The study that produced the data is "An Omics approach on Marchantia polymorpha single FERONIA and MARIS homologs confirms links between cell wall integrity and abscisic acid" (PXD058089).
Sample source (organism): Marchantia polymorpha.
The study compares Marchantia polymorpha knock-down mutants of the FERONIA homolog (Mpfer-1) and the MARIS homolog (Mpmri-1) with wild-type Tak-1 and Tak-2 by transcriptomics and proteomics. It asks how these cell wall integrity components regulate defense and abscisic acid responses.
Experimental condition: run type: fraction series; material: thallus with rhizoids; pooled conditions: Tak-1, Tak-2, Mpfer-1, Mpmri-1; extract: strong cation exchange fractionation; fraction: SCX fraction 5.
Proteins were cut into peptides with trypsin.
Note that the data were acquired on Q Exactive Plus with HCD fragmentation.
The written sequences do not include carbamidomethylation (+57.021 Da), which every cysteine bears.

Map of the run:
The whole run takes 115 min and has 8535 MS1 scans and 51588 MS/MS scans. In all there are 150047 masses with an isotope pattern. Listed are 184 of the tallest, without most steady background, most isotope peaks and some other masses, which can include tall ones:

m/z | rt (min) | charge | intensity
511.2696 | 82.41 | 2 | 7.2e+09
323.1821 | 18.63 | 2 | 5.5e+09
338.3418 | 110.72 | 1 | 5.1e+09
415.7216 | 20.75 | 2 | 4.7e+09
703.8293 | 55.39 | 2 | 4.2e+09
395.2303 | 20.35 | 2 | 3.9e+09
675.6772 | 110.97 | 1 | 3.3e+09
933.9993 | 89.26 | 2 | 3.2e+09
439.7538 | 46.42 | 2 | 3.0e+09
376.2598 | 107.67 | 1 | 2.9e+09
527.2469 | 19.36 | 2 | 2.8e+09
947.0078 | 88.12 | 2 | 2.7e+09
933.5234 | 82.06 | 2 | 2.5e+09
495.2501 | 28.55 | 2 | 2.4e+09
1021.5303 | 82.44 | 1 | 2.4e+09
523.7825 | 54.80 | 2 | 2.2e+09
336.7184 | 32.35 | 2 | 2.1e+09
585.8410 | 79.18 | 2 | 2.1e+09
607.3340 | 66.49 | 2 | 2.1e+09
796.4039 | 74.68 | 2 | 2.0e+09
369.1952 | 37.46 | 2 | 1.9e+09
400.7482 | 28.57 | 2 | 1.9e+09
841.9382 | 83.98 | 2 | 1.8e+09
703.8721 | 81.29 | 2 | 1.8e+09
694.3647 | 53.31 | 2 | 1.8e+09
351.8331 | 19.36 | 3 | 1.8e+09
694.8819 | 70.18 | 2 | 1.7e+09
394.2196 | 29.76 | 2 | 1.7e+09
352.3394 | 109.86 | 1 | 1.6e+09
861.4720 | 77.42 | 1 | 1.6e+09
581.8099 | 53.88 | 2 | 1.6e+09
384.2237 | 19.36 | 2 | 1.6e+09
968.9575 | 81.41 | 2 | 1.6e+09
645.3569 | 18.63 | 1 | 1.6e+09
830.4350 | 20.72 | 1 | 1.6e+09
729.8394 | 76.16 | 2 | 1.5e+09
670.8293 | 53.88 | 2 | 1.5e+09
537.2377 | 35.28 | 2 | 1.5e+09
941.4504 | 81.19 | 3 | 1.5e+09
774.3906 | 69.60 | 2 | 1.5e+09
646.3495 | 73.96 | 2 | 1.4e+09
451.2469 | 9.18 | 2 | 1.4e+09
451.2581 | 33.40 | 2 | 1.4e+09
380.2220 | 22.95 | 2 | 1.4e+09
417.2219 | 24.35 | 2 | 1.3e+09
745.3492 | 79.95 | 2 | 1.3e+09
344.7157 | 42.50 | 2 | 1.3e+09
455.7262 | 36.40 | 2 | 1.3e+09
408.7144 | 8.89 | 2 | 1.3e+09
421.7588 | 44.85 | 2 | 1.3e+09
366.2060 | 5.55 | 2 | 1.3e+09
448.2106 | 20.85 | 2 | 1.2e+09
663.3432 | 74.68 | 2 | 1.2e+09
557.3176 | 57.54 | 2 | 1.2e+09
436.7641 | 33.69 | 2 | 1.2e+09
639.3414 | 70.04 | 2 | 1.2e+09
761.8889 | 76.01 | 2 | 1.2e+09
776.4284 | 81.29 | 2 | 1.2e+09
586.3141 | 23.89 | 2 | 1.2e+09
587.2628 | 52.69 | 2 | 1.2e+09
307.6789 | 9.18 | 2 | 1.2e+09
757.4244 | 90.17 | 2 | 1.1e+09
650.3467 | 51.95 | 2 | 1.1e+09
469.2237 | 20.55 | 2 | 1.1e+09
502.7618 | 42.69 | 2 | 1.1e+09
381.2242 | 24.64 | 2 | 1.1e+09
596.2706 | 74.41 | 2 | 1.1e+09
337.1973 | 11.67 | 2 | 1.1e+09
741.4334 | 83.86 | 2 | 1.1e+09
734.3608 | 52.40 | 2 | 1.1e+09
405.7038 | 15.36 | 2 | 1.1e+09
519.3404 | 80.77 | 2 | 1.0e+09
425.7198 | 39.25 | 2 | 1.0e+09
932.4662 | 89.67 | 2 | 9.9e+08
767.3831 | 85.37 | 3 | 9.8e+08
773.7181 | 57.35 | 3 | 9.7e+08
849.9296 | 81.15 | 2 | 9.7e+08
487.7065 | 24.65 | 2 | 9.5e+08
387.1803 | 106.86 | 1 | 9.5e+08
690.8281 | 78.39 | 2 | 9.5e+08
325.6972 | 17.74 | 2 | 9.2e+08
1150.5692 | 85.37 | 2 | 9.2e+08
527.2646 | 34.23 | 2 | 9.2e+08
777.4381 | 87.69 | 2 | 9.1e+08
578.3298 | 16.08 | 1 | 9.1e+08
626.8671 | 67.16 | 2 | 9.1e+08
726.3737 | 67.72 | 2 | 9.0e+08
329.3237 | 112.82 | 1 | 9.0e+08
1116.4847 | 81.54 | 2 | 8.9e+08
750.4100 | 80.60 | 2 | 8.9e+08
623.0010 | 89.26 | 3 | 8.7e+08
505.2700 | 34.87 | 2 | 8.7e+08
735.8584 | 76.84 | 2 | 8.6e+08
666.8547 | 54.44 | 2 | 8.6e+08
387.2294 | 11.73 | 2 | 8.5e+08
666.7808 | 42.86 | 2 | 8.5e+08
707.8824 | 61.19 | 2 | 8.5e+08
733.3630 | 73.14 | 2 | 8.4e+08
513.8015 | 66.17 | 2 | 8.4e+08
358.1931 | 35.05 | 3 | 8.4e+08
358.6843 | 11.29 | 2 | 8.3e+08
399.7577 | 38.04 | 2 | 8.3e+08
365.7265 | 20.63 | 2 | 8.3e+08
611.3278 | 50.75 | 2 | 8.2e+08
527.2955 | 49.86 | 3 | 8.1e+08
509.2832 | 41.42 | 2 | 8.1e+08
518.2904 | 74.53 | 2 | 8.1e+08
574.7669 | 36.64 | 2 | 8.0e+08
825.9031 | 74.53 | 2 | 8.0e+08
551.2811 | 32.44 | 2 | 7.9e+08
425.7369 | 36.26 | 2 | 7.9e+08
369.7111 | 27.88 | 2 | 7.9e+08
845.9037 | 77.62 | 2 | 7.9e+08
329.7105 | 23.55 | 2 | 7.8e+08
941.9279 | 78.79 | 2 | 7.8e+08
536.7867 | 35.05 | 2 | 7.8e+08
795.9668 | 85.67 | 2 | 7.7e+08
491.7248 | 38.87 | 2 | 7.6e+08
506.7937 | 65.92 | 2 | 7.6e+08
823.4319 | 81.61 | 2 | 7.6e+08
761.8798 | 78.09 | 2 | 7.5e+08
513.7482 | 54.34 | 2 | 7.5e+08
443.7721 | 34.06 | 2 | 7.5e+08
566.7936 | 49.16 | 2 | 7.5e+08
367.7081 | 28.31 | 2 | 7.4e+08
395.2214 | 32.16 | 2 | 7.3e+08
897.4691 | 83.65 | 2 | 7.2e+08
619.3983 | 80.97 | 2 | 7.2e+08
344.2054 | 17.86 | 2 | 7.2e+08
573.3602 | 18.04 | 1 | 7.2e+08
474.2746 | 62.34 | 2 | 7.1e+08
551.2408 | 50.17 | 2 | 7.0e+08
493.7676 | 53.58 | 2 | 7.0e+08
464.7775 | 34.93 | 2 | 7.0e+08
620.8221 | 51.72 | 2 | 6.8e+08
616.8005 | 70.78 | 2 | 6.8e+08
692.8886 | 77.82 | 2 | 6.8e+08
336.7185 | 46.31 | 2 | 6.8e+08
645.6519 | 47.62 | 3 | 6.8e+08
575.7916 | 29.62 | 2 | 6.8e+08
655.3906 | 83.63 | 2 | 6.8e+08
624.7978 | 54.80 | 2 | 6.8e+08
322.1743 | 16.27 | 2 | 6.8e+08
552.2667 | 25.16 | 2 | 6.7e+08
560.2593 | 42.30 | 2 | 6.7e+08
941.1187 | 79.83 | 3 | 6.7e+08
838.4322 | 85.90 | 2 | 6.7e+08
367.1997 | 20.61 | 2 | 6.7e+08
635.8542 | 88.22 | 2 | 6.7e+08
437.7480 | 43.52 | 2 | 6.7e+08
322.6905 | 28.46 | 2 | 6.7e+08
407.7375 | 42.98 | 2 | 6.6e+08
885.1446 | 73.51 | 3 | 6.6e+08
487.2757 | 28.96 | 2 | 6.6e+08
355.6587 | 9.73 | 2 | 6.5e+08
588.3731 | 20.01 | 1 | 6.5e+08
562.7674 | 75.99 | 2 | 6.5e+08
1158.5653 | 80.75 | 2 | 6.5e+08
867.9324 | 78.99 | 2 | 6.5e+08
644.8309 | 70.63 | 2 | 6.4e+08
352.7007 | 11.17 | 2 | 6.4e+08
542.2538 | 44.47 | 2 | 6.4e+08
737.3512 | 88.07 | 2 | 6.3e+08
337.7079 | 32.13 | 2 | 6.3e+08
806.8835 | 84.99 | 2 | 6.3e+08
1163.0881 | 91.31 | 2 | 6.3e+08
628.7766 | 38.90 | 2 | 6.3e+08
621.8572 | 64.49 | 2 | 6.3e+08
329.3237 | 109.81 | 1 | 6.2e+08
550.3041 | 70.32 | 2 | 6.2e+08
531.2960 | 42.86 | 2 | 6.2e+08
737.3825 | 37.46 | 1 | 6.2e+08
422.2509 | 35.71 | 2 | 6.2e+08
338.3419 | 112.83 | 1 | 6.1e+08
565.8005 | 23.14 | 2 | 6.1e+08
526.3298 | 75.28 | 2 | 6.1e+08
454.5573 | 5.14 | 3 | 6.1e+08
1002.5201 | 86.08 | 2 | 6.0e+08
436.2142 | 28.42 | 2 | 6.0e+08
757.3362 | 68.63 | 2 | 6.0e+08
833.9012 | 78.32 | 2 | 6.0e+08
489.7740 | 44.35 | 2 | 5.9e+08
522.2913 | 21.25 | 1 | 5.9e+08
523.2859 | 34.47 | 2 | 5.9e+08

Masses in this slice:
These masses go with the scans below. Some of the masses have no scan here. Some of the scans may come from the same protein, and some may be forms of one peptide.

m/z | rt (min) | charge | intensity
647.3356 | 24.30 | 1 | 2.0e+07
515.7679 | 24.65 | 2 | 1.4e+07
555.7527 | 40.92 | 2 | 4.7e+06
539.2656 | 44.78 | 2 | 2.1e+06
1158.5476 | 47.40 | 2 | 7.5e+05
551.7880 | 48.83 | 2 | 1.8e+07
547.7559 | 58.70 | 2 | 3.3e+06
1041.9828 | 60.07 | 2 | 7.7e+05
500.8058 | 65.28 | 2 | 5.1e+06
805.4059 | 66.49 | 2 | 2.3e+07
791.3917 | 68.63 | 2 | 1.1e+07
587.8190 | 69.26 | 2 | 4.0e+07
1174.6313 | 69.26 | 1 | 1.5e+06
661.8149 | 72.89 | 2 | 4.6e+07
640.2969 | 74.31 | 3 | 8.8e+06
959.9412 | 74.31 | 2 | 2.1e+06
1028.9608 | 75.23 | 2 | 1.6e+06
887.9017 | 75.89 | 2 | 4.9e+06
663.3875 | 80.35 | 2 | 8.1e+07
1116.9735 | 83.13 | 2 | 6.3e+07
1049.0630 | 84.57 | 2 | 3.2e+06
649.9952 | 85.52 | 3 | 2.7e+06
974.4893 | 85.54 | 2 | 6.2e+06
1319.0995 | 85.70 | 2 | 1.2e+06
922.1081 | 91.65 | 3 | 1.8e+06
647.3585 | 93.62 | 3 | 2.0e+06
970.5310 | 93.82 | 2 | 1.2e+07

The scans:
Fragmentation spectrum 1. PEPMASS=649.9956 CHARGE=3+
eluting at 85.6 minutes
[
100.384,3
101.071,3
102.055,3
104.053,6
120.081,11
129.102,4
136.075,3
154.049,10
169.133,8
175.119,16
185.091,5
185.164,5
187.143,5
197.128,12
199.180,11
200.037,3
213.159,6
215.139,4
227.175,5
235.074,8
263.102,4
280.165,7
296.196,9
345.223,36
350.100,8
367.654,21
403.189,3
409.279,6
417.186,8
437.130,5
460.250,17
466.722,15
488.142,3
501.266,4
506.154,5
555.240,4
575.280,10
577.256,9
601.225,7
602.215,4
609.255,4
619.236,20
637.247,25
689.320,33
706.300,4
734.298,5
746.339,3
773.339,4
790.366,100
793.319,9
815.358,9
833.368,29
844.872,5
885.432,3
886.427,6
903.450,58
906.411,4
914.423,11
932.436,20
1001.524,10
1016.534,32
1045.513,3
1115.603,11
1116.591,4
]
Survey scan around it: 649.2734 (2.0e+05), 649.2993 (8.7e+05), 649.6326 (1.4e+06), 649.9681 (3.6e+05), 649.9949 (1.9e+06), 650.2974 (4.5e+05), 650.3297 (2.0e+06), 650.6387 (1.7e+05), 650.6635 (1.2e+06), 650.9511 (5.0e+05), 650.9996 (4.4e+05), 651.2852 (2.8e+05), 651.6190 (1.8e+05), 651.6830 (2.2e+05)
ID: SM(ox)DSSLPVVLITNDDGIR [0.99]
What each peak is: y7 790.366, y8 903.450, y3 345.223, y6 689.320, y9 1016.534, b8 833.368, b6 637.247, b6-H2O 619.236, b9 932.436, y4 460.250, y1 175.119, internal PV 197.128, b9-H2O 914.423, internal LI-CO 199.180, y10 1115.603, y5 575.280, internal PVV 296.196, b8-H2O 815.358, internal PV-CO 169.133, b2 235.074, b3 350.100, internal VL 213.159, y8-NH3 886.427, internal LPVV 409.279, imm M 104.053, internal VL-CO 185.164, b4 437.130, internal IT-CO 187.143, b7 734.298, internal LI 227.175, b5-H2O 506.154, a6 609.255, internal IT 215.139, y7-NH3 773.339, a7 706.300, b10 1045.513, y8-H2O 885.432

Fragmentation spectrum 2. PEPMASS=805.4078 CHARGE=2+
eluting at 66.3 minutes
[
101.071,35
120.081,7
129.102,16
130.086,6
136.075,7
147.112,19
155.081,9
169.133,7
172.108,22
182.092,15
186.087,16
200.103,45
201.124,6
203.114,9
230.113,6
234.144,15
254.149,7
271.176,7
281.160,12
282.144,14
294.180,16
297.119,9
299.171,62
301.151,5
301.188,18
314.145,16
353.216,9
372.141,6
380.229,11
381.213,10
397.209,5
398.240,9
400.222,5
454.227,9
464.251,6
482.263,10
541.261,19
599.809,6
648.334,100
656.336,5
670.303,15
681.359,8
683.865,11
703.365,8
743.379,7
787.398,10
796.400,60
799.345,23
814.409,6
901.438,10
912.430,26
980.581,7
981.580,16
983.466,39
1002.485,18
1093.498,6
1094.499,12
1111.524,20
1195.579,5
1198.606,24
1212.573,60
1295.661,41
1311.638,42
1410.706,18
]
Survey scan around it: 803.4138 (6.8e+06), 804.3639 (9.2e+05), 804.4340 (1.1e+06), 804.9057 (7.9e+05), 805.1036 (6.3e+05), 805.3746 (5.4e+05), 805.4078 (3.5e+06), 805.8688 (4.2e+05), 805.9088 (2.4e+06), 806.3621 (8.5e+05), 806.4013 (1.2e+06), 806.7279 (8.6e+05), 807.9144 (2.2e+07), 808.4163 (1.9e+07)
ID: QAVVTQALEESGYSK [0.99]
What each peak is: b3 299.171, precursor-H2O 2+ 796.400, y11 1212.573, b2 200.103, y12 1311.638, y9 983.466, a1 101.071, y8 912.430, y7 799.345, a2 172.108, y10 1111.524, y5 541.261, y1 147.112, y13 1410.706, y1-H2O 129.102, b2-H2O 182.092, y6 670.303, y2 234.144, b3-NH3 282.144, y10-NH3 1094.499, b3-H2O 281.160, b4-H2O 380.229, b5-NH3 482.263, b4-NH3 381.213, y4 454.227, b4 398.240, b7-NH3 681.359, a3 271.176, imm Y 136.075, y1-NH3 130.086, internal TQ 230.113, internal VT 201.124, y3 397.209, internal TQA 301.151

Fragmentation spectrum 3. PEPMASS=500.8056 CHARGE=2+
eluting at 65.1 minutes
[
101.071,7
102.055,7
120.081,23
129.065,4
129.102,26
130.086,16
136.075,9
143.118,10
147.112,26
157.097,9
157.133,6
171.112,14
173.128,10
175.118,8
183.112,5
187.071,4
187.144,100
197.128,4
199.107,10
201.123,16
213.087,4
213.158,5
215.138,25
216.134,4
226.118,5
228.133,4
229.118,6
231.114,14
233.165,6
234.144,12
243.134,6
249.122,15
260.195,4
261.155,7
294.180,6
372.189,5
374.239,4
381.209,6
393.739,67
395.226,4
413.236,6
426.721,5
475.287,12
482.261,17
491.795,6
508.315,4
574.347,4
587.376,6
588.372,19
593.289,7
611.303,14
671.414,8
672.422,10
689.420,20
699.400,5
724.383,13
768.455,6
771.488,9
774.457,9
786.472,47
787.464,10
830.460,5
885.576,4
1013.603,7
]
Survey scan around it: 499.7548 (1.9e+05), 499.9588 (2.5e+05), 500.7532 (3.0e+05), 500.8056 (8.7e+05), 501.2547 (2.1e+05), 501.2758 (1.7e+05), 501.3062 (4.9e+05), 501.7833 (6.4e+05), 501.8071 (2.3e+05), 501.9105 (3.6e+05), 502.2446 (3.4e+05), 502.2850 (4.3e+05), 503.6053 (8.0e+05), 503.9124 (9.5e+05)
ID: TLPTLTLNK [0.99]
What each peak is: a2 187.144, y7 2+ 393.739, y7 786.472, y1 147.112, y1-H2O 129.102, b2 215.138, y6 689.420, y5 588.372, y1-NH3 130.086, internal PT-CO 171.112, y4 475.287, internal PT 199.107, y2 261.155, b3-H2O 294.180, precursor-H2O 2+ 491.795, y7-H2O 768.455, b4 413.236, y3 374.239, b4-H2O 395.226, internal LN 228.133, b2-H2O 197.128, b5-H2O 508.315

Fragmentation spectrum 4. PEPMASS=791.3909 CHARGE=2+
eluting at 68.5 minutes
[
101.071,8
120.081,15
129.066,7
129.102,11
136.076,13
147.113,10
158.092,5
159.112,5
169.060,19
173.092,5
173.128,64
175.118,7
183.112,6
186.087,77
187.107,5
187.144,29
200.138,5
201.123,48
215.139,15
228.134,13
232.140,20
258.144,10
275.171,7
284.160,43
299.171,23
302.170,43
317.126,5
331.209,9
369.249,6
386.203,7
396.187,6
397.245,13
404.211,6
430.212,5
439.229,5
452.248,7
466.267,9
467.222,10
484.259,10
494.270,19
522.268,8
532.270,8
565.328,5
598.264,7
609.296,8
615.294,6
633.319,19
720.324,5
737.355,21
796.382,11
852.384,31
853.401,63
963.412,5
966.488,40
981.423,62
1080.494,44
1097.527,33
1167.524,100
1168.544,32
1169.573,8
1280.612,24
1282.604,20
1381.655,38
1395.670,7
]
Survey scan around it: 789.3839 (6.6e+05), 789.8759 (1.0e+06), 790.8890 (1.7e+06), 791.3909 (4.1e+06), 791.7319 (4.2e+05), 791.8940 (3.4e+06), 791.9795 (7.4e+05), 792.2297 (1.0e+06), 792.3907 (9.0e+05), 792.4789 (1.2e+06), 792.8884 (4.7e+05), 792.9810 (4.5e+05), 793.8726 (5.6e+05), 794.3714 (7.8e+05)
ID: TVTLSVEDQDYVGR [0.99]
What each peak is: y10 1167.524, a2 173.128, y8 981.423, b2 201.123, y9 1080.494, b3-H2O 284.160, b3 302.170, y12 1381.655, y7 852.384, internal TL-CO 187.144, y11 1280.612, y6 737.355, y2 232.140, y4 494.270, internal TL 215.139, b4-H2O 397.245, imm Y 136.076, y3 331.209, imm Q 101.071, y5 609.296, y1 175.118, b2-H2O 183.112, y1-NH3 158.092, y6-NH3 720.324, y8-H2O 963.412, internal SV 187.107, internal SV-CO 159.112

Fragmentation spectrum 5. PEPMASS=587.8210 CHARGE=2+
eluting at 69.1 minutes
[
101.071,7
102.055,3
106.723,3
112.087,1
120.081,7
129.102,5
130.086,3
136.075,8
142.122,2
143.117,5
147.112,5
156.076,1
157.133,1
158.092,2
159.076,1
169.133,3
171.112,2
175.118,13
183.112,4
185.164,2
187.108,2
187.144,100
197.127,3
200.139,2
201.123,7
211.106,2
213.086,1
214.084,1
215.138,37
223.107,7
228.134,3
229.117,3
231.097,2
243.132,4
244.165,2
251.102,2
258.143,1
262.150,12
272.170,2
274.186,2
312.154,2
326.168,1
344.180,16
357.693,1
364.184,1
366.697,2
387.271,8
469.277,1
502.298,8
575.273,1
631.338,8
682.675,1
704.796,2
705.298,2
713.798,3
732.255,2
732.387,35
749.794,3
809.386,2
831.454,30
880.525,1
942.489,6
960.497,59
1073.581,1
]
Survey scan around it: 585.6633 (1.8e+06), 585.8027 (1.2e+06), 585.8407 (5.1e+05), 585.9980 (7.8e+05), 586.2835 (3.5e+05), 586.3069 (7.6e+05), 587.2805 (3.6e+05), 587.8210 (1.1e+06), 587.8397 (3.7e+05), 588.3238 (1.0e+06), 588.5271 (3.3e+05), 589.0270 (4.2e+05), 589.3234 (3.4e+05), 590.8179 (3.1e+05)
ID: TLEVTEDLVR [0.99]
What each peak is: a2 187.144, y8 960.497, b2 215.138, y6 732.387, y7 831.454, b3 344.180, y1 175.118, y5 631.338, y4 502.298, y3 387.271, internal VT 201.123, y8-H2O 942.489, internal VT-H2O 183.112, internal LE 243.132, imm E 102.055, internal EV 229.117, b2-H2O 197.127, y2 274.186, internal EV-H2O 211.106, y6 2+ 366.697, internal TE 231.097, y1-NH3 158.092, y9 1073.581, y6-H2O 2+ 357.693, b3-H2O 326.168, imm R-NH3 112.087, internal TE-H2O 213.086

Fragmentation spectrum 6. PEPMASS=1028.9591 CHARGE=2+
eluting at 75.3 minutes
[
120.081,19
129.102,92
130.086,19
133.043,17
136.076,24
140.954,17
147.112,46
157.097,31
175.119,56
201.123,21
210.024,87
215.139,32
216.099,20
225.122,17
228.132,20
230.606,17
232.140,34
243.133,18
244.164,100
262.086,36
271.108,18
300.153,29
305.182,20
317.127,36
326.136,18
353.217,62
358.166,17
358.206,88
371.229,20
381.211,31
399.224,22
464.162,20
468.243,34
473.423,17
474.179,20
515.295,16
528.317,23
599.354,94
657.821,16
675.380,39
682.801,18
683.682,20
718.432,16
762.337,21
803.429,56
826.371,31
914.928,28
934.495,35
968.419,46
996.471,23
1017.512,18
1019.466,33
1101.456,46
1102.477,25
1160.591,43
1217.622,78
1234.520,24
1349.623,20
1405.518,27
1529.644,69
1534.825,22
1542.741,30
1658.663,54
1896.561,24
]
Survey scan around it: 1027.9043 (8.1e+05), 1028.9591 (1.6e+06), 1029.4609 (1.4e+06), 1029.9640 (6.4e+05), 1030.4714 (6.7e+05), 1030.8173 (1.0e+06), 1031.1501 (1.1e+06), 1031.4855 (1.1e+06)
ID: unknown

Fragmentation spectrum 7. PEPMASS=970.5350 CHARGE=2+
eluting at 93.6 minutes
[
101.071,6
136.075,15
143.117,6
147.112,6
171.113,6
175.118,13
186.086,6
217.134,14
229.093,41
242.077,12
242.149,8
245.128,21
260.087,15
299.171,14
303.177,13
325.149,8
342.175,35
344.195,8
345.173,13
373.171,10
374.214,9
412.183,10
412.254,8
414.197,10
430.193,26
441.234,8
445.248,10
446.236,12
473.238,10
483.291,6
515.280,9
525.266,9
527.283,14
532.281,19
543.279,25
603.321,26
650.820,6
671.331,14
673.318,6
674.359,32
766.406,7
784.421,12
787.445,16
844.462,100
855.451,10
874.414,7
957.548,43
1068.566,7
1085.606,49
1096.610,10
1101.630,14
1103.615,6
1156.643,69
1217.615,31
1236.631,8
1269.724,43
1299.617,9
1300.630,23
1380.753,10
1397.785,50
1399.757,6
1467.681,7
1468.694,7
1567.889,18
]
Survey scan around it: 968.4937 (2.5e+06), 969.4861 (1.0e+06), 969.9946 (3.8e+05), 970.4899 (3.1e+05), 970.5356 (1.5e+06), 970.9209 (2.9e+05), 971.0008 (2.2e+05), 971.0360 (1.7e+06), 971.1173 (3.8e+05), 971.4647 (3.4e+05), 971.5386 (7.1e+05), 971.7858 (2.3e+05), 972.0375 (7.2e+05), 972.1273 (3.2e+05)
ID: DSGIGIQLAQLGLAASAAGAR [0.99]
What each peak is: y10 844.462, y13 1156.643, y15 1397.785, y12 1085.606, y11 957.548, y14 1269.724, y8 674.359, y7 603.321, b5 430.193, b6 543.279, y6 532.281, y17 1567.889, y9 787.445, b3 260.087, internal GIQ 299.171, b7 671.331, y3 303.177, y1 175.118, b8 784.421, b3-H2O 242.077, y15-NH3 1380.753, b9 855.451, b4 373.171, y5 445.248, b5-H2O 412.183, b6-H2O 525.266, y4 374.214, a6 515.280, internal IGIQ 412.254, internal IQ 242.149, b8-H2O 766.406, internal GI 171.113, imm Q 101.071, internal GI-CO 143.117

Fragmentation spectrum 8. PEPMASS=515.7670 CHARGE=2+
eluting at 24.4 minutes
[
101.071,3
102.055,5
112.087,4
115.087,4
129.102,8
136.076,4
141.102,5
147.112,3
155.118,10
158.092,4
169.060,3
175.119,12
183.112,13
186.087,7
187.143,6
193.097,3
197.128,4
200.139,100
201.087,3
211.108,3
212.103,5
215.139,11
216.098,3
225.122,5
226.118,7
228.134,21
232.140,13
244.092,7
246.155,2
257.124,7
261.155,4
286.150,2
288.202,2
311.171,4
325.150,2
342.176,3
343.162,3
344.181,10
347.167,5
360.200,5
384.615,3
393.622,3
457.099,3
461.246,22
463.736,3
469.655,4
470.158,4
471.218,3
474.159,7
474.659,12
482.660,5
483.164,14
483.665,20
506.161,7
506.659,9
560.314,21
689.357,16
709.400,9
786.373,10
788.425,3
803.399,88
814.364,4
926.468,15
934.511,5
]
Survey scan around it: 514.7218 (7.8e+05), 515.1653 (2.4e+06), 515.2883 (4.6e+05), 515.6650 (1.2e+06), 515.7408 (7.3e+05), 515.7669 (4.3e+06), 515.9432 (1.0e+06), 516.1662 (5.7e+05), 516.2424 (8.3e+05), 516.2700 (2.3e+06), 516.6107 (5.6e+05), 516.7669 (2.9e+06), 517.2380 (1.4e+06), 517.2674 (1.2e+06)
ID: NINEVTNAR [0.99]
What each peak is: a2 200.139, y7 803.399, y4 461.246, y5 560.314, b2 228.134, y6 689.357, y1 175.119, y7-NH3 786.373, internal NA 186.087, internal NE 244.092, imm E 102.055, y3 360.200, y1-NH3 158.092, imm R-NH3 112.087, b3 342.176, b2-NH3 211.108, internal NEV 343.162, b4 471.218, internal TN 216.098, b3-NH3 325.150, y2 246.155

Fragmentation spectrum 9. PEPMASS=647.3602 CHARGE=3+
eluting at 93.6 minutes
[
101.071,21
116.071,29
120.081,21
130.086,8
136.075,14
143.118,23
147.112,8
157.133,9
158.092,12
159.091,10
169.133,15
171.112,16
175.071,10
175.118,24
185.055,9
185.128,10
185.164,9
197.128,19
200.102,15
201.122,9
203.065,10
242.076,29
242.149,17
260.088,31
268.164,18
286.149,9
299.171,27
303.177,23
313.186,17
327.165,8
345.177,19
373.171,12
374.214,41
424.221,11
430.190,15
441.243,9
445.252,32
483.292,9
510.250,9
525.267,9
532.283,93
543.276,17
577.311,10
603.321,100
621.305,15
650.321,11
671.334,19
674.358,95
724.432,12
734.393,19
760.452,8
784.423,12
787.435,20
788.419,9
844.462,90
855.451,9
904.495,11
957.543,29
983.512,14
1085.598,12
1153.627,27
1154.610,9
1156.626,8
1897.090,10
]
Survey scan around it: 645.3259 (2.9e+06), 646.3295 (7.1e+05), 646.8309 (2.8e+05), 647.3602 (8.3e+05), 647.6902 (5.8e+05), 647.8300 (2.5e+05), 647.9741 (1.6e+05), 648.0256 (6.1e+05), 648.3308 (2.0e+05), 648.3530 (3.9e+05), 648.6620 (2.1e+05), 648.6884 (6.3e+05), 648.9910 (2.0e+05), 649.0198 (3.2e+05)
The same neutral mass as scan 7, in a different charge state and at about the same time. The peaks in common include that scan's y6, y7, y8, y9, y10, y11, y12 and y13.
ID: DSGIGIQLAQLGLAASAAGAR [0.99]
What each peak is: y7 603.321, y8 674.358, y6 532.283, y10 844.462, y4 374.214, y5 445.252, b3 260.088, b3-H2O 242.076, y11 957.543, internal GIQ 299.171, b12 1153.627, y1 175.118, y3 303.177, internal GI-CO 143.118, imm Q 101.071, y9 787.435, b7 671.334, a4 345.177, b6 543.276, internal IQ 242.149, internal QLA 313.186, internal GI 171.112, internal AQ 200.102, b5 430.190, b10 983.512, b4 373.171, y12 1085.598, y1-NH3 158.092, b8 784.423, y20-NH3 2+ 904.495, b2 203.065, internal LA 185.128, a2 175.071, y3-NH3 286.149, internal LA-CO 157.133, internal QLAQ 441.243, b9 855.451, b2-H2O 185.055, b6-H2O 525.267, y13 1156.626

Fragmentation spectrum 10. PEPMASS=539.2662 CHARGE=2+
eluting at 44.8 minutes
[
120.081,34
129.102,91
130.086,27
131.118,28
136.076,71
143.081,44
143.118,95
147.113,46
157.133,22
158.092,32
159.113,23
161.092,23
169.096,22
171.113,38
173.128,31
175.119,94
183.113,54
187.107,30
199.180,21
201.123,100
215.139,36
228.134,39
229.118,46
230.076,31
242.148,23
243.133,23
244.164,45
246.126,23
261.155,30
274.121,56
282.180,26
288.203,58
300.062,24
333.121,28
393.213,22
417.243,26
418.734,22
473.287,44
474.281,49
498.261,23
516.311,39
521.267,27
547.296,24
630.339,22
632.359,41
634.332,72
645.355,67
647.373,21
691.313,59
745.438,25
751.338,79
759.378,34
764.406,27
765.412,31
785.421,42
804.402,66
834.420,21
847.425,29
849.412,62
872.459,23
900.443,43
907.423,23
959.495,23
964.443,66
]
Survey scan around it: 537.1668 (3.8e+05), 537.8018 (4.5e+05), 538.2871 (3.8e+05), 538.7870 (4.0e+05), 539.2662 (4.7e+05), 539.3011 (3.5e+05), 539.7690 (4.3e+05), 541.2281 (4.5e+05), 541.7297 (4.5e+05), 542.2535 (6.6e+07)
ID: LDGM(ox)EVELR [0.99]
What each peak is: a2 201.123, y1 175.119, y5 645.355, y8 964.443, y7 849.412, y2 288.203, b2 229.118, y8-CH4SO 900.443, y4 516.311, y1-NH3 158.092, y3 417.243

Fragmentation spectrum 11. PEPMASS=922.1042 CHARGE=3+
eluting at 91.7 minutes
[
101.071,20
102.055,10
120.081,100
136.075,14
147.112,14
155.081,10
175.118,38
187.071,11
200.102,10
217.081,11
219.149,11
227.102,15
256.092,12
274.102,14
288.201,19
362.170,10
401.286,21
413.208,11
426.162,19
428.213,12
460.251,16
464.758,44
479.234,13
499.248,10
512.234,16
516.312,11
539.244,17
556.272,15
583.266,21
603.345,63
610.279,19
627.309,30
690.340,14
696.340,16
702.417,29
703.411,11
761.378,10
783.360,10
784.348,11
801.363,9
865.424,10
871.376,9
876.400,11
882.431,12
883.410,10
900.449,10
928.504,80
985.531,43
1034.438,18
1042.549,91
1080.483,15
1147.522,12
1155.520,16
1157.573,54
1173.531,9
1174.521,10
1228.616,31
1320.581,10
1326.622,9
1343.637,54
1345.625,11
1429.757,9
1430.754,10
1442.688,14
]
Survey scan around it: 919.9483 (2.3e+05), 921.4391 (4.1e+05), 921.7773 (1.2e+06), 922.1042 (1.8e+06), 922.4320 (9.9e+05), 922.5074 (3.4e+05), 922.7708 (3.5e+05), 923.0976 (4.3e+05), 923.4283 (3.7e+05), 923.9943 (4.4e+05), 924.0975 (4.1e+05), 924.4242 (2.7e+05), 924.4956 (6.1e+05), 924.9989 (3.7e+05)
ID: QAQDLASSVGSEFVDADGGPEVSDLLR picked at isotope +2 [0.90]
What each peak is: imm F 120.081, y10 1042.549, y8 928.504, y5 603.345, y11 1157.573, y13 1343.637, y8 2+ 464.758, y9 985.531, y1 175.118, y12 1228.616, b6 627.309, y6 702.417, y3 401.286, a1 101.071, b6-NH3 610.279, b4-NH3 426.162, y2 288.201, b5-NH3 539.244, b7-H2O 696.340, b12-H2O 1155.520, internal PE 227.102, b5 556.272, internal GSE 274.102, y14 1442.688, internal GSE-H2O 256.092, b9-H2O 882.431, internal AQDL 428.213, internal DA 187.071, y4 516.312, b8-NH3 784.348, internal SE 217.081, internal FVD 362.170, internal GP 155.081, b9 900.449, b2 200.102, b8-H2O 783.360, imm E 102.055, b9-NH3 883.410, b13 1320.581, y13-NH3 1326.622, b12 1173.531, b8 801.363

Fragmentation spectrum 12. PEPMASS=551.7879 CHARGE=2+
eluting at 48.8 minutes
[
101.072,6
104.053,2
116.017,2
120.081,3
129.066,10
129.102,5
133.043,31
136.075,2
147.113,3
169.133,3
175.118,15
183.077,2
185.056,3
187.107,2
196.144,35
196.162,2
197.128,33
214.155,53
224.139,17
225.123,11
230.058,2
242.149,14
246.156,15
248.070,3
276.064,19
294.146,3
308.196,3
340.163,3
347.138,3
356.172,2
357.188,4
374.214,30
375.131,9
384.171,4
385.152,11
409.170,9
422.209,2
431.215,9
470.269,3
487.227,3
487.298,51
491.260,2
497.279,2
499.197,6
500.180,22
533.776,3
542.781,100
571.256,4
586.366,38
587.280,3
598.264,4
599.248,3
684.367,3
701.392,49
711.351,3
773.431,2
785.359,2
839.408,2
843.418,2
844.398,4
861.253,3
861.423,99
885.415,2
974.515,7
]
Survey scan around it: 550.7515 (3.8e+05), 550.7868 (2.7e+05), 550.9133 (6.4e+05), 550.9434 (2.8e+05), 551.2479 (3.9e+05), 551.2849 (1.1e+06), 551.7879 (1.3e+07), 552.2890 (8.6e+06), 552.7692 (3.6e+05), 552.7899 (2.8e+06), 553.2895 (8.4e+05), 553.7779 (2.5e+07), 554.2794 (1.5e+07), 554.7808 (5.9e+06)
ID: QICDVIQAR [0.99]
What each peak is: precursor-H2O 2+ 542.781, y7 861.423, a2 214.155, y4 487.298, y6 701.392, y5 586.366, imm C(cam) 133.043, y3 374.214, b4-NH3 500.180, internal CD 276.064, b2-H2O 224.139, y2 246.156, y1 175.118, b2 242.149, b3-NH3 385.152, b2-NH3 225.123, y7 2+ 431.215, internal CDV 375.131, y8 974.515, b4-H2O 499.197, a1 101.072, b3-H2O 384.171, b5-H2O 598.264, y3-NH3 357.188, y7-NH3 844.398, b5-NH3 599.248, b6-H2O 711.351, y4-NH3 470.269, internal CD-CO 248.070, y6-NH3 684.367, y7-H2O 843.418, b7-H2O 839.408, y7-H2O 2+ 422.209

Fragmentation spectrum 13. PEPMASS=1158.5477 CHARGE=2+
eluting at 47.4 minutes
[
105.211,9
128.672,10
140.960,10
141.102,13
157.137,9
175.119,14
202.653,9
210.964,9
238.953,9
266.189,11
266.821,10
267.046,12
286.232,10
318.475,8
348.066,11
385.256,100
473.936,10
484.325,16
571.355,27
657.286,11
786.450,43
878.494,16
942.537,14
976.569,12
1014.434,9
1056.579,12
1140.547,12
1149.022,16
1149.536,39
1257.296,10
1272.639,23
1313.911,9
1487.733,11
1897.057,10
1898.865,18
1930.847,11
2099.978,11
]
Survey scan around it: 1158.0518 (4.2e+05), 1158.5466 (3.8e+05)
ID: APSGTENGNSQSENGVSQSVPLR picked at isotope +1 [0.90]
What each peak is: y3 385.256, y7 786.450, precursor-NH3 2+ 1149.536, y5 571.355, y12 1272.639, y4 484.325, y1 175.119, y9 942.537, a2 141.102, y10 1056.579, y14 1487.733, b20 1930.847, b7 657.286

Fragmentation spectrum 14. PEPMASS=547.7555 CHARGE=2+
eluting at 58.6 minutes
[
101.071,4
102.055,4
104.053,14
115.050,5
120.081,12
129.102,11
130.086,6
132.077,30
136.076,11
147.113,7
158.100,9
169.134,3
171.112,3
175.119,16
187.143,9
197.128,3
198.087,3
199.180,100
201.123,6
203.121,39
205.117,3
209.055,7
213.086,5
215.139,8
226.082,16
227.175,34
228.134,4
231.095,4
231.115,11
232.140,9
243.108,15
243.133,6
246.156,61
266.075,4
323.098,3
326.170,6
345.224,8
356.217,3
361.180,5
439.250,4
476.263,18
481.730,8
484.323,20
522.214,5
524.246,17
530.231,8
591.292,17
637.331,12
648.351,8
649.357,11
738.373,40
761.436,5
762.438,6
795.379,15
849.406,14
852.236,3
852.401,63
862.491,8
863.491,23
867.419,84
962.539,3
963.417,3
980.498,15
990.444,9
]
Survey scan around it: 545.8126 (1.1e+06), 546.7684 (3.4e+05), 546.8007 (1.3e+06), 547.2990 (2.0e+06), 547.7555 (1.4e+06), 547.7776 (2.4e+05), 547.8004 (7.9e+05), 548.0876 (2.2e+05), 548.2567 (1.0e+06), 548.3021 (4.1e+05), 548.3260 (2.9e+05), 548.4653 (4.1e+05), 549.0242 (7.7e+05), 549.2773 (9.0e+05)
ID: NQGGFDMLGR [0.99]
What each peak is: y8 852.401, y4 476.263, y5 591.292, y1 175.119, b2-NH3 226.082, y7 795.379, b2 243.108, imm M 104.053, imm F 120.081, y2 232.140, y3 345.224, y9-H2O 2+ 481.730, imm Q 101.071

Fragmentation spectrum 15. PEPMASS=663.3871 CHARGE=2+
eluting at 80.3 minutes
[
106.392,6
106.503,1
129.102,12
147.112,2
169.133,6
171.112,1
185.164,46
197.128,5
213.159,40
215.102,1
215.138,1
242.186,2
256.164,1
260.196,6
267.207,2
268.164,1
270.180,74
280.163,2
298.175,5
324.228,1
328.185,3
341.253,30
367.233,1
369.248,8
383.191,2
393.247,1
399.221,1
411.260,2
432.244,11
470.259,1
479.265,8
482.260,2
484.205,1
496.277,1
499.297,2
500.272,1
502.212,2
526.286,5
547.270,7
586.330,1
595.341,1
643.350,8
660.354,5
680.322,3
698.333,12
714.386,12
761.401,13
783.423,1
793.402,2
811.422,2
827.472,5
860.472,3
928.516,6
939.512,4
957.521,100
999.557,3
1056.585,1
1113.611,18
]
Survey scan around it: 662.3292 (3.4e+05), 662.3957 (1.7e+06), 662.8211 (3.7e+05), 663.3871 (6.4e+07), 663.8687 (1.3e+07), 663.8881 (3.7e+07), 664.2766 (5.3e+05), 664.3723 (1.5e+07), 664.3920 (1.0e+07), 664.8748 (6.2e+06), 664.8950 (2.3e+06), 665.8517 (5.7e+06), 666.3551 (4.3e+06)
ID: VIGVPVTIDGDLK [0.99]
What each peak is: y9 957.521, b3 270.180, a2 185.164, b2 213.159, a4 341.253, y11 1113.611, y7 761.401, y1-H2O 129.102, y4 432.244, y9 2+ 479.265, b4 369.248, y5 547.270, y2 260.196, internal VP-CO 169.133, internal VP 197.128, internal PVTID 526.286, y6 660.354, internal PVT 298.175, y9-H2O 939.512, y8 860.472, a3 242.186, internal PVT-H2O 280.163, y1 147.112, internal PVTI 411.260, internal TI 215.138, y9-H2O 2+ 470.259, internal IGVP 367.233, y10 1056.585, internal IG 171.112
Likely interfering peptide: VDLATIAGSGPLGR, 2+, precursor 663.87. Ions: b2 215.102, b3 328.185, b4 399.221, y5 499.297, b5 500.272, y6 586.330, y7 643.350, y8 714.386, y9 827.472, y10 928.516, y11 999.557

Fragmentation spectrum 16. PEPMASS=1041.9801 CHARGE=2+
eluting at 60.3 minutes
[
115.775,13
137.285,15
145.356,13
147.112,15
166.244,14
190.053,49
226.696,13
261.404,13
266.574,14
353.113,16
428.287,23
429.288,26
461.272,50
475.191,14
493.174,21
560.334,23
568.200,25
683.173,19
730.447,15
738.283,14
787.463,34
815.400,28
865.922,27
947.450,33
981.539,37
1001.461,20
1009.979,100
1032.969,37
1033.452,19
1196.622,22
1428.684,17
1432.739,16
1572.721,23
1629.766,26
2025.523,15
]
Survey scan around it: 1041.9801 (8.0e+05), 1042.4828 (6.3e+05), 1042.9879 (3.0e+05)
ID: (ac)-M(ox)YTGGSTMSQGHGAVVSNLK [0.99]
What each peak is: precursor-CH4SO 2+ 1009.979, y4 461.272, b1 190.053, y10 981.539, precursor-H2O 2+ 1032.969, y8 787.463, y19 2+ 947.450, y17 2+ 815.400, y18 2+ 865.922, y17 1629.766, b5 568.200, y5 560.334, y12 1196.622, b4-H2O 493.174, precursor-NH3 2+ 1033.452, b2 353.113, y1 147.112, y7 730.447, b7-H2O 738.283

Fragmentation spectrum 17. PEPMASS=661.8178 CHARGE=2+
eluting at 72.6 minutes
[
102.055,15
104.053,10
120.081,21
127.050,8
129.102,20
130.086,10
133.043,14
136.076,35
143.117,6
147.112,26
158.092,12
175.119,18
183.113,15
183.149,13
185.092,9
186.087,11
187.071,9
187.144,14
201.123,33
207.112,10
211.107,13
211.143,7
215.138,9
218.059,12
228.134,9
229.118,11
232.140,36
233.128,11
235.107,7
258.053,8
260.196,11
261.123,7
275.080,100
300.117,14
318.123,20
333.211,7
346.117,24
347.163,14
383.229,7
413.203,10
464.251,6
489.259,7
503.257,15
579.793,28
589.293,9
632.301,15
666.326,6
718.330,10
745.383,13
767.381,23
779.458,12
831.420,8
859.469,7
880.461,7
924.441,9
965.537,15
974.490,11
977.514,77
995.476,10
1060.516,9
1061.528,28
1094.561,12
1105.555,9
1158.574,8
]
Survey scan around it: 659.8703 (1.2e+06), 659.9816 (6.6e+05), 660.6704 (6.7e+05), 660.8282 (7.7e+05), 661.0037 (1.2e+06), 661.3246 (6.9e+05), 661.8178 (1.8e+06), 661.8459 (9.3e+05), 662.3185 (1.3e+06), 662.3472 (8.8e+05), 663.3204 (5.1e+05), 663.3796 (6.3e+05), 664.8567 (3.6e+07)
ID: CGGAPITAMMSVK [0.99]
What each peak is: b3 275.080, y9 977.514, y1 147.112, b4 346.117, y7 767.381, y1-H2O 129.102, a4 318.123, a1 133.043, b2 218.059, internal GGA 186.087, y1-NH3 130.086, imm M 104.053, internal APIT 383.229, y9 2+ 489.259, y3 333.211, y8 880.461, y4 464.251, y6 666.326

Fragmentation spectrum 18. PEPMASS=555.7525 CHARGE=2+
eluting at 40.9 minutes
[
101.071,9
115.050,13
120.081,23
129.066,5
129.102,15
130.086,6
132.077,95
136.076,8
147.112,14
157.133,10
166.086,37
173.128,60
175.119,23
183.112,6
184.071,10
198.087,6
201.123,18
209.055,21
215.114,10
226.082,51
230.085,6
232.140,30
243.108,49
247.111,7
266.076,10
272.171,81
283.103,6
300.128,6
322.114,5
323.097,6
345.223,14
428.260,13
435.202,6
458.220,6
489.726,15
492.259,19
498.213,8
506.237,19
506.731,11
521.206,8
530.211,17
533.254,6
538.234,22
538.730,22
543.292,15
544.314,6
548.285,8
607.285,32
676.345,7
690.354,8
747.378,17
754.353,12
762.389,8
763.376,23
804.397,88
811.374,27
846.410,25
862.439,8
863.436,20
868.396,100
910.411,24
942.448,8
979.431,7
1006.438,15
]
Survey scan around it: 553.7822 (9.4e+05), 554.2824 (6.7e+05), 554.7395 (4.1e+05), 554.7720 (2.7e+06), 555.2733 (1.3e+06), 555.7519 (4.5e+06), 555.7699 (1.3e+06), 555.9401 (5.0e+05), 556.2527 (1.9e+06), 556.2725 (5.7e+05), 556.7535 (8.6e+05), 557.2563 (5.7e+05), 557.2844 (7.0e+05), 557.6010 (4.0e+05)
Against scan 14, the neutral mass is about 15.99 Da heavier. Recurring here: scan 14's b2, y1, y2 and y3. Shifted by that mass: that scan's y4 to 492.259, y5 to 607.285, y7 to 811.374, y8 to 868.396.
ID: NQGGFDM(ox)LGR [0.99]
What each peak is: y8 868.396, y8-CH4SO 804.397, b2-NH3 226.082, b2 243.108, y5 607.285, y2 232.140, y7 811.374, y1 175.119, imm F 120.081, y4 492.259, y7-CH4SO 747.378, y9-H2O 2+ 489.726, y3 345.223, y4-CH4SO 428.260, y6 754.353, a2 215.114, imm Q 101.071, y6-CH4SO 690.354, y9-NH3 979.431, b3 300.128, b3-NH3 283.103

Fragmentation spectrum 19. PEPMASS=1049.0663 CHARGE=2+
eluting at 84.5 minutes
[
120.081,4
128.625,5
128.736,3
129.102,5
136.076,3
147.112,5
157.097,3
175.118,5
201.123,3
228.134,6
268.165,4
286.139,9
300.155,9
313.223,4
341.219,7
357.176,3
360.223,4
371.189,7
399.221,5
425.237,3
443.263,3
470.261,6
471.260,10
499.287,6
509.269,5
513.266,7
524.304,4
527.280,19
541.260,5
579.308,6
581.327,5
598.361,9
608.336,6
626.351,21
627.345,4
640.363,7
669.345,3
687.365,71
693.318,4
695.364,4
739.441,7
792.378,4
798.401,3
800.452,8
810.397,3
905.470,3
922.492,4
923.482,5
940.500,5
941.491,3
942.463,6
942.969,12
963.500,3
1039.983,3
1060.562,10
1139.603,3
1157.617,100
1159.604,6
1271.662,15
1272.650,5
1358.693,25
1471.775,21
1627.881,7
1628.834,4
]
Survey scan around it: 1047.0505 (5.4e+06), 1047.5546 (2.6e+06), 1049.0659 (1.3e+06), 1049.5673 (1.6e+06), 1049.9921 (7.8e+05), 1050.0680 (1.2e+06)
ID: VGELAGVISNPPYIPTENVK [0.99]
What each peak is: y10 1157.617, y6 687.365, y12 1358.693, y13 1471.775, b7 626.351, b6 527.280, y11 1271.662, y4-H2O 471.260, y9 1060.562, b3 286.139, internal GEL 300.155, y7 800.452, internal LAGV 341.219, y15 1627.881, b8 739.441, internal GELA 371.189, y10 2+ 579.308, b5 470.261, a6 499.287, internal AGV 228.134, b7-H2O 608.336, b4 399.221, b6-H2O 509.269, a2 129.102, b10 940.500, b10-NH3 923.482, y1 147.112, internal PTENV 541.260, b10-H2O 922.492, y3 360.223, y6-H2O 669.345, y10-H2O 1139.603, internal IS 201.123, imm Y 136.076, b2 157.097, y8 963.500

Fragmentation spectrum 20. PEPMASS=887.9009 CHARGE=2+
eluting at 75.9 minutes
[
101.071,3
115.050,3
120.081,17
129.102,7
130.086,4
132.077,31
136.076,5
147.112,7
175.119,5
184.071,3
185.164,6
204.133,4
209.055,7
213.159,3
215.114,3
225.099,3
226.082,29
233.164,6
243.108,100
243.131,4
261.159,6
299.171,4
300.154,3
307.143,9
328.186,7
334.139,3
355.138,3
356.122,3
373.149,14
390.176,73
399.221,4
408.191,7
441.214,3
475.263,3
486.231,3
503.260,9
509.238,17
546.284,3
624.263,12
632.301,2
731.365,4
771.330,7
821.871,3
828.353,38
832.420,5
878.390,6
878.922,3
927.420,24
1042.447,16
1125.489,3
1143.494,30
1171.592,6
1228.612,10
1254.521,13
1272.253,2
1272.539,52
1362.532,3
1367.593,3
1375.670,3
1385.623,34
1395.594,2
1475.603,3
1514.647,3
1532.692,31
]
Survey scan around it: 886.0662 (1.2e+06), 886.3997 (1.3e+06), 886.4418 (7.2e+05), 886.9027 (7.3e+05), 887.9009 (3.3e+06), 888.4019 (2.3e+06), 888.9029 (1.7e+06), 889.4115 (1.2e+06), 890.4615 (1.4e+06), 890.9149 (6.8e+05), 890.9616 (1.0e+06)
ID: NQFIETDVGFDTTCK [0.99]
What each peak is: b2 243.108, b3 390.176, y11 1272.539, y7 828.353, y12 1385.623, y13 1532.692, y10 1143.494, b2-NH3 226.082, y8 927.420, imm F 120.081, y4 509.238, y9 1042.447, b3-NH3 373.149, y11-H2O 1254.521, y5 624.263, y2 307.143, b4 503.260, y3 408.191, y1-H2O 129.102, y6 771.330, y1 147.112, internal FI-CO 233.164, internal FI 261.159, y1-NH3 130.086, y10-H2O 1125.489, a2 215.114, a4 475.263, y14-H2O 2+ 821.871, b4-NH3 486.231, imm Q 101.071, b2-H2O 225.099, b5 632.301
Likely interfering peptide: VIDAFGPEITGQNVEGK, 2+, precursor 887.45. Ions: y2 204.133, b2 213.159, b3 328.186, b4 399.221, y5 546.284, y7 731.365, y11 1171.592, b12 1228.612

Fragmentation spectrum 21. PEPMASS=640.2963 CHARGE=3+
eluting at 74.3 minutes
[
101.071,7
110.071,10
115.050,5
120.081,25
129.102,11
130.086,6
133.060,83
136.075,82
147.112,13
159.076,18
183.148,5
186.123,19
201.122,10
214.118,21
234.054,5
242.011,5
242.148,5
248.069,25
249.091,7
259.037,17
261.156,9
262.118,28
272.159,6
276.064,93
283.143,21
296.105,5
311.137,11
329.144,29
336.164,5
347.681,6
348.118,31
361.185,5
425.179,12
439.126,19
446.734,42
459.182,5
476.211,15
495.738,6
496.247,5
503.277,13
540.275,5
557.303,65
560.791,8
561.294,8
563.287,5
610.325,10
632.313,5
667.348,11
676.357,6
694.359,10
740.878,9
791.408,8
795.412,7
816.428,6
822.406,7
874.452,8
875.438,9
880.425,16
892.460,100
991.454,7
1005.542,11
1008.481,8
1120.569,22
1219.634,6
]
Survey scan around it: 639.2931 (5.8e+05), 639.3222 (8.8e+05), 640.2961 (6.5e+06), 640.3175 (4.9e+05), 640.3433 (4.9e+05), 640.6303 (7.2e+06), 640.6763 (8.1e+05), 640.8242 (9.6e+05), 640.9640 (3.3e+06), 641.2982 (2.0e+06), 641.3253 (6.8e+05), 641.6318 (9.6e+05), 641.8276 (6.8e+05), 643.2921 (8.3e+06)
ID: DCYFNVDIPTHPAQNK [0.99]
What each peak is: y8 892.460, b2 276.064, imm Y 136.075, y5 557.303, y8 2+ 446.734, internal NVD 329.144, internal FN 262.118, imm F 120.081, a2 248.069, y10 1120.569, internal NV 214.118, internal YF-CO 283.143, b3 439.126, internal NV-CO 186.123, internal FNVD 476.211, y1 147.112, y9 2+ 503.277, internal YFN 425.179, y9 1005.542, y12 2+ 667.348, internal YF 311.137, y1-H2O 129.102, y11 2+ 610.325, imm H 110.071, y6 694.359, y8-NH3 875.438, y13 2+ 740.878, y2 261.156, y10 2+ isotope 561.294, y8-H2O 874.452, y10 2+ 560.791, y14 2+ 822.406, y7 795.412, imm Q 101.071, y11 1219.634, y6 2+ 347.681, y1-NH3 130.086, y5-NH3 540.275, internal PTH 336.164, internal PTHPAQ 632.313, internal FNV 361.185

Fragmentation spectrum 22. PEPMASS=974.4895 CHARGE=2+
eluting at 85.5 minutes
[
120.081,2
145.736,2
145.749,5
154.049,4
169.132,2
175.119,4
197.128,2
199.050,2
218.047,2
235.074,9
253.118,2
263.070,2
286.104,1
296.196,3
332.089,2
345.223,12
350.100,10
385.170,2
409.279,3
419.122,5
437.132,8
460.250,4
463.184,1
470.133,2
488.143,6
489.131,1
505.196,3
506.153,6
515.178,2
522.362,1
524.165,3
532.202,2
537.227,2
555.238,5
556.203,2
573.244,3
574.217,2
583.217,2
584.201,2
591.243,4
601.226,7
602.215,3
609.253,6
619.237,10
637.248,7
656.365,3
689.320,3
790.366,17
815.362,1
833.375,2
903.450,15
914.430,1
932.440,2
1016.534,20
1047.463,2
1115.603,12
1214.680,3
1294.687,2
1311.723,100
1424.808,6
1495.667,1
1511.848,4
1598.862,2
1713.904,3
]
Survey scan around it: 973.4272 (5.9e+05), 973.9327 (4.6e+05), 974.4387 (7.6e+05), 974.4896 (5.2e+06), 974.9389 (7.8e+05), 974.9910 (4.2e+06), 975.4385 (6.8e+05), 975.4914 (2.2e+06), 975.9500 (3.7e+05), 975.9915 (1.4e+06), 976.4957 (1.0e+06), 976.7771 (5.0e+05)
The same neutral mass as scan 1, at another charge and at about the same time. Shared peaks include that scan's y1, y3, y4, y6, y7, y8, y9 and y10.
ID: SM(ox)DSSLPVVLITNDDGIR [0.99]
What each peak is: y12 1311.723, y9 1016.534, y7 790.366, y8 903.450, y10 1115.603, y3 345.223, b3 350.100, b6-H2O 619.237, b2 235.074, b4 437.132, b6 637.248, b5-H2O 506.153, y13 1424.808, a6 609.253, b4-H2O 419.122, y14 1511.848, y1 175.119, y4 460.250, y12 2+ 656.365, y6 689.320, b5 524.165, y16 1713.904, internal LPVV 409.279, internal PVV 296.196, y11 1214.680, b3-H2O 332.089, internal M(ox)D 263.070, internal PV 197.128, y12-NH3 1294.687, b9 932.440, b8 833.375, y15 1598.862, internal PV-CO 169.132, b9-H2O 914.430, internal PVVLI 522.362, b8-H2O 815.362, b3-CH4SO 286.104

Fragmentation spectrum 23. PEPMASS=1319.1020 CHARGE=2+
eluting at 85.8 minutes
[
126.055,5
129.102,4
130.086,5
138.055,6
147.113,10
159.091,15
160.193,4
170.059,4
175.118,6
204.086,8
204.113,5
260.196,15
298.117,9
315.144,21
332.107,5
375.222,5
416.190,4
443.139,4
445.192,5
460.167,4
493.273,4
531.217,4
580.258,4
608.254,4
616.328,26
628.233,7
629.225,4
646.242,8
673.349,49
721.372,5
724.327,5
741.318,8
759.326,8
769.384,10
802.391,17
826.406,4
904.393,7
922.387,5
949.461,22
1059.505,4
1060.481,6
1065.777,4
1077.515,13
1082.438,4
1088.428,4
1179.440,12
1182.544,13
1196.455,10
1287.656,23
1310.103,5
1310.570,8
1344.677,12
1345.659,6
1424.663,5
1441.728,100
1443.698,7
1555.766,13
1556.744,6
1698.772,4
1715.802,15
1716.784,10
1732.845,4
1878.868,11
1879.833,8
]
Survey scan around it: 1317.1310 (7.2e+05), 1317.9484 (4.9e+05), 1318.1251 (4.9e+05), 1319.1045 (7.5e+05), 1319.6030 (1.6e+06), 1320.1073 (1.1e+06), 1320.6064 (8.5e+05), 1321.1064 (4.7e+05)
ID: WQTDDLYCNPGPIQFEGPGSDIK [0.99]
What each peak is: y14 1441.728, y7 673.349, y6 616.328, y12 1287.656, y9 949.461, b2 315.144, y8 802.391, y16 1715.802, imm W 159.091, y2 260.196, y10 1077.515, y15 1555.766, y13 1344.677, b9-NH3 1179.440, y17 1878.868, b9 1196.455, y1 147.113, y15-H2O 2+ 769.384, b2-NH3 298.117, b6-H2O 741.318, precursor-NH3 2+ 1310.570, b6 759.326, b5 646.242, b5-H2O 628.233, y10-NH3 1060.481, b7 922.387, y1-NH3 130.086, internal TDD 332.107, precursor-H2O 2+ 1310.103, internal TDDL 445.192, y3 375.222, y14 2+ 721.372, b4 531.217, y10-H2O 1059.505, y1-H2O 129.102, b3 416.190, internal QTDD 460.167, b5-NH3 629.225, y16-NH3 1698.772, internal PGPIQ 493.273

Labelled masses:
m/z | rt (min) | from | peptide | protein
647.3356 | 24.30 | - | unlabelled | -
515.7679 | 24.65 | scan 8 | NINEVTNAR | GOLD domain-containing protein (A0A176VCE0)
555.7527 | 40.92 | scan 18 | NQGGFDM(ox)LGR | Probable ATP-dependent 6-phosphofructokinase (A0A176WNN5)
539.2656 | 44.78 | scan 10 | LDGM(ox)EVELR | GOLD domain-containing protein (A0A176VCE0)
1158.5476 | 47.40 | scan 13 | APSGTENGNSQSENGVSQSVPLR picked at isotope +1 | Probable ATP-dependent 6-phosphofructokinase (A0A176WNN5)
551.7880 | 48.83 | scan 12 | QICDVIQAR | Probable ATP-dependent 6-phosphofructokinase (A0A176WNN5)
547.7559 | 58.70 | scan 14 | NQGGFDMLGR | Probable ATP-dependent 6-phosphofructokinase (A0A176WNN5)
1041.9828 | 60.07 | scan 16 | (ac)-M(ox)YTGGSTMSQGHGAVVSNLK | Survival protein SurE-like phosphatase/nucleotidase domain-containing protein (A0A176VVX2)
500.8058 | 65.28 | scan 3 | TLPTLTLNK | Methyltransferase small domain-containing protein (A0A176WNH0)
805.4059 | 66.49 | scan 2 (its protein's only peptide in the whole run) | QAVVTQALEESGYSK | EF-hand domain-containing protein (A0A176VNH8) (rests on one peptide)
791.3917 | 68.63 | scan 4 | TVTLSVEDQDYVGR | Probable ATP-dependent 6-phosphofructokinase (A0A176WNN5)
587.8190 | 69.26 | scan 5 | TLEVTEDLVR | Probable ATP-dependent 6-phosphofructokinase (A0A176WNN5)
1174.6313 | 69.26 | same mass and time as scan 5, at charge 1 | TLEVTEDLVR | Probable ATP-dependent 6-phosphofructokinase (A0A176WNN5)
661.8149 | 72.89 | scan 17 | CGGAPITAMMSVK | Probable ATP-dependent 6-phosphofructokinase (A0A176WNN5)
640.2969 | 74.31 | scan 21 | DCYFNVDIPTHPAQNK | Survival protein SurE-like phosphatase/nucleotidase domain-containing protein (A0A176VVX2)
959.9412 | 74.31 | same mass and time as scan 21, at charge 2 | DCYFNVDIPTHPAQNK | Survival protein SurE-like phosphatase/nucleotidase domain-containing protein (A0A176VVX2)
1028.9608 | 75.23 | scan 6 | unlabelled | -
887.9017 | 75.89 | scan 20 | NQFIETDVGFDTTCK | Probable ATP-dependent 6-phosphofructokinase (A0A176WNN5)
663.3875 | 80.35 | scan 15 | VIGVPVTIDGDLK | Probable ATP-dependent 6-phosphofructokinase (A0A176WNN5)
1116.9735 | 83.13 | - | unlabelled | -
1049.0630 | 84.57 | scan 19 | VGELAGVISNPPYIPTENVK | Methyltransferase small domain-containing protein (A0A176WNH0)
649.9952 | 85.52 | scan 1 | SM(ox)DSSLPVVLITNDDGIR | Survival protein SurE-like phosphatase/nucleotidase domain-containing protein (A0A176VVX2)
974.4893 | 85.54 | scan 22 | SM(ox)DSSLPVVLITNDDGIR | Survival protein SurE-like phosphatase/nucleotidase domain-containing protein (A0A176VVX2)
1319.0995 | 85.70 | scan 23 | WQTDDLYCNPGPIQFEGPGSDIK | Probable ATP-dependent 6-phosphofructokinase (A0A176WNN5)
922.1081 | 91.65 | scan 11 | QAQDLASSVGSEFVDADGGPEVSDLLR picked at isotope +2 | Methyltransferase small domain-containing protein (A0A176WNH0)
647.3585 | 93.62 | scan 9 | DSGIGIQLAQLGLAASAAGAR | Survival protein SurE-like phosphatase/nucleotidase domain-containing protein (A0A176VVX2)
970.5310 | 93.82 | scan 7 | DSGIGIQLAQLGLAASAAGAR | Survival protein SurE-like phosphatase/nucleotidase domain-containing protein (A0A176VVX2)

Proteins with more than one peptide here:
- Scans 1, 7, 9, 16, 21 and 22: 4 peptides of Survival protein SurE-like phosphatase/nucleotidase domain-containing protein (AXG93_2931s1500, A0A176VVX2). These scans cover residues 1-20, 67-84, 241-256 and 286-306 of its 400 residues.
- Scans 3, 11 and 19: 3 peptides of Methyltransferase small domain-containing protein (AXG93_167s1300, A0A176WNH0). These scans cover residues 154-180, 296-304 and 461-480 of its 576 residues.
- Scans 4, 5, 12, 13, 14, 15, 17, 18, 20 and 23: 9 peptides of Probable ATP-dependent 6-phosphofructokinase (AXG93_2528s1340, A0A176WNN5). These scans cover residues 67-89, 137-146, 150-159, 213-240, 305-313, 482-494 and 532-568 of its 620 residues.
- Scans 8 and 10: 2 peptides of GOLD domain-containing protein (AXG93_1923s1340, A0A176VCE0). These scans cover residues 149-157 and 182-190 of its 223 residues.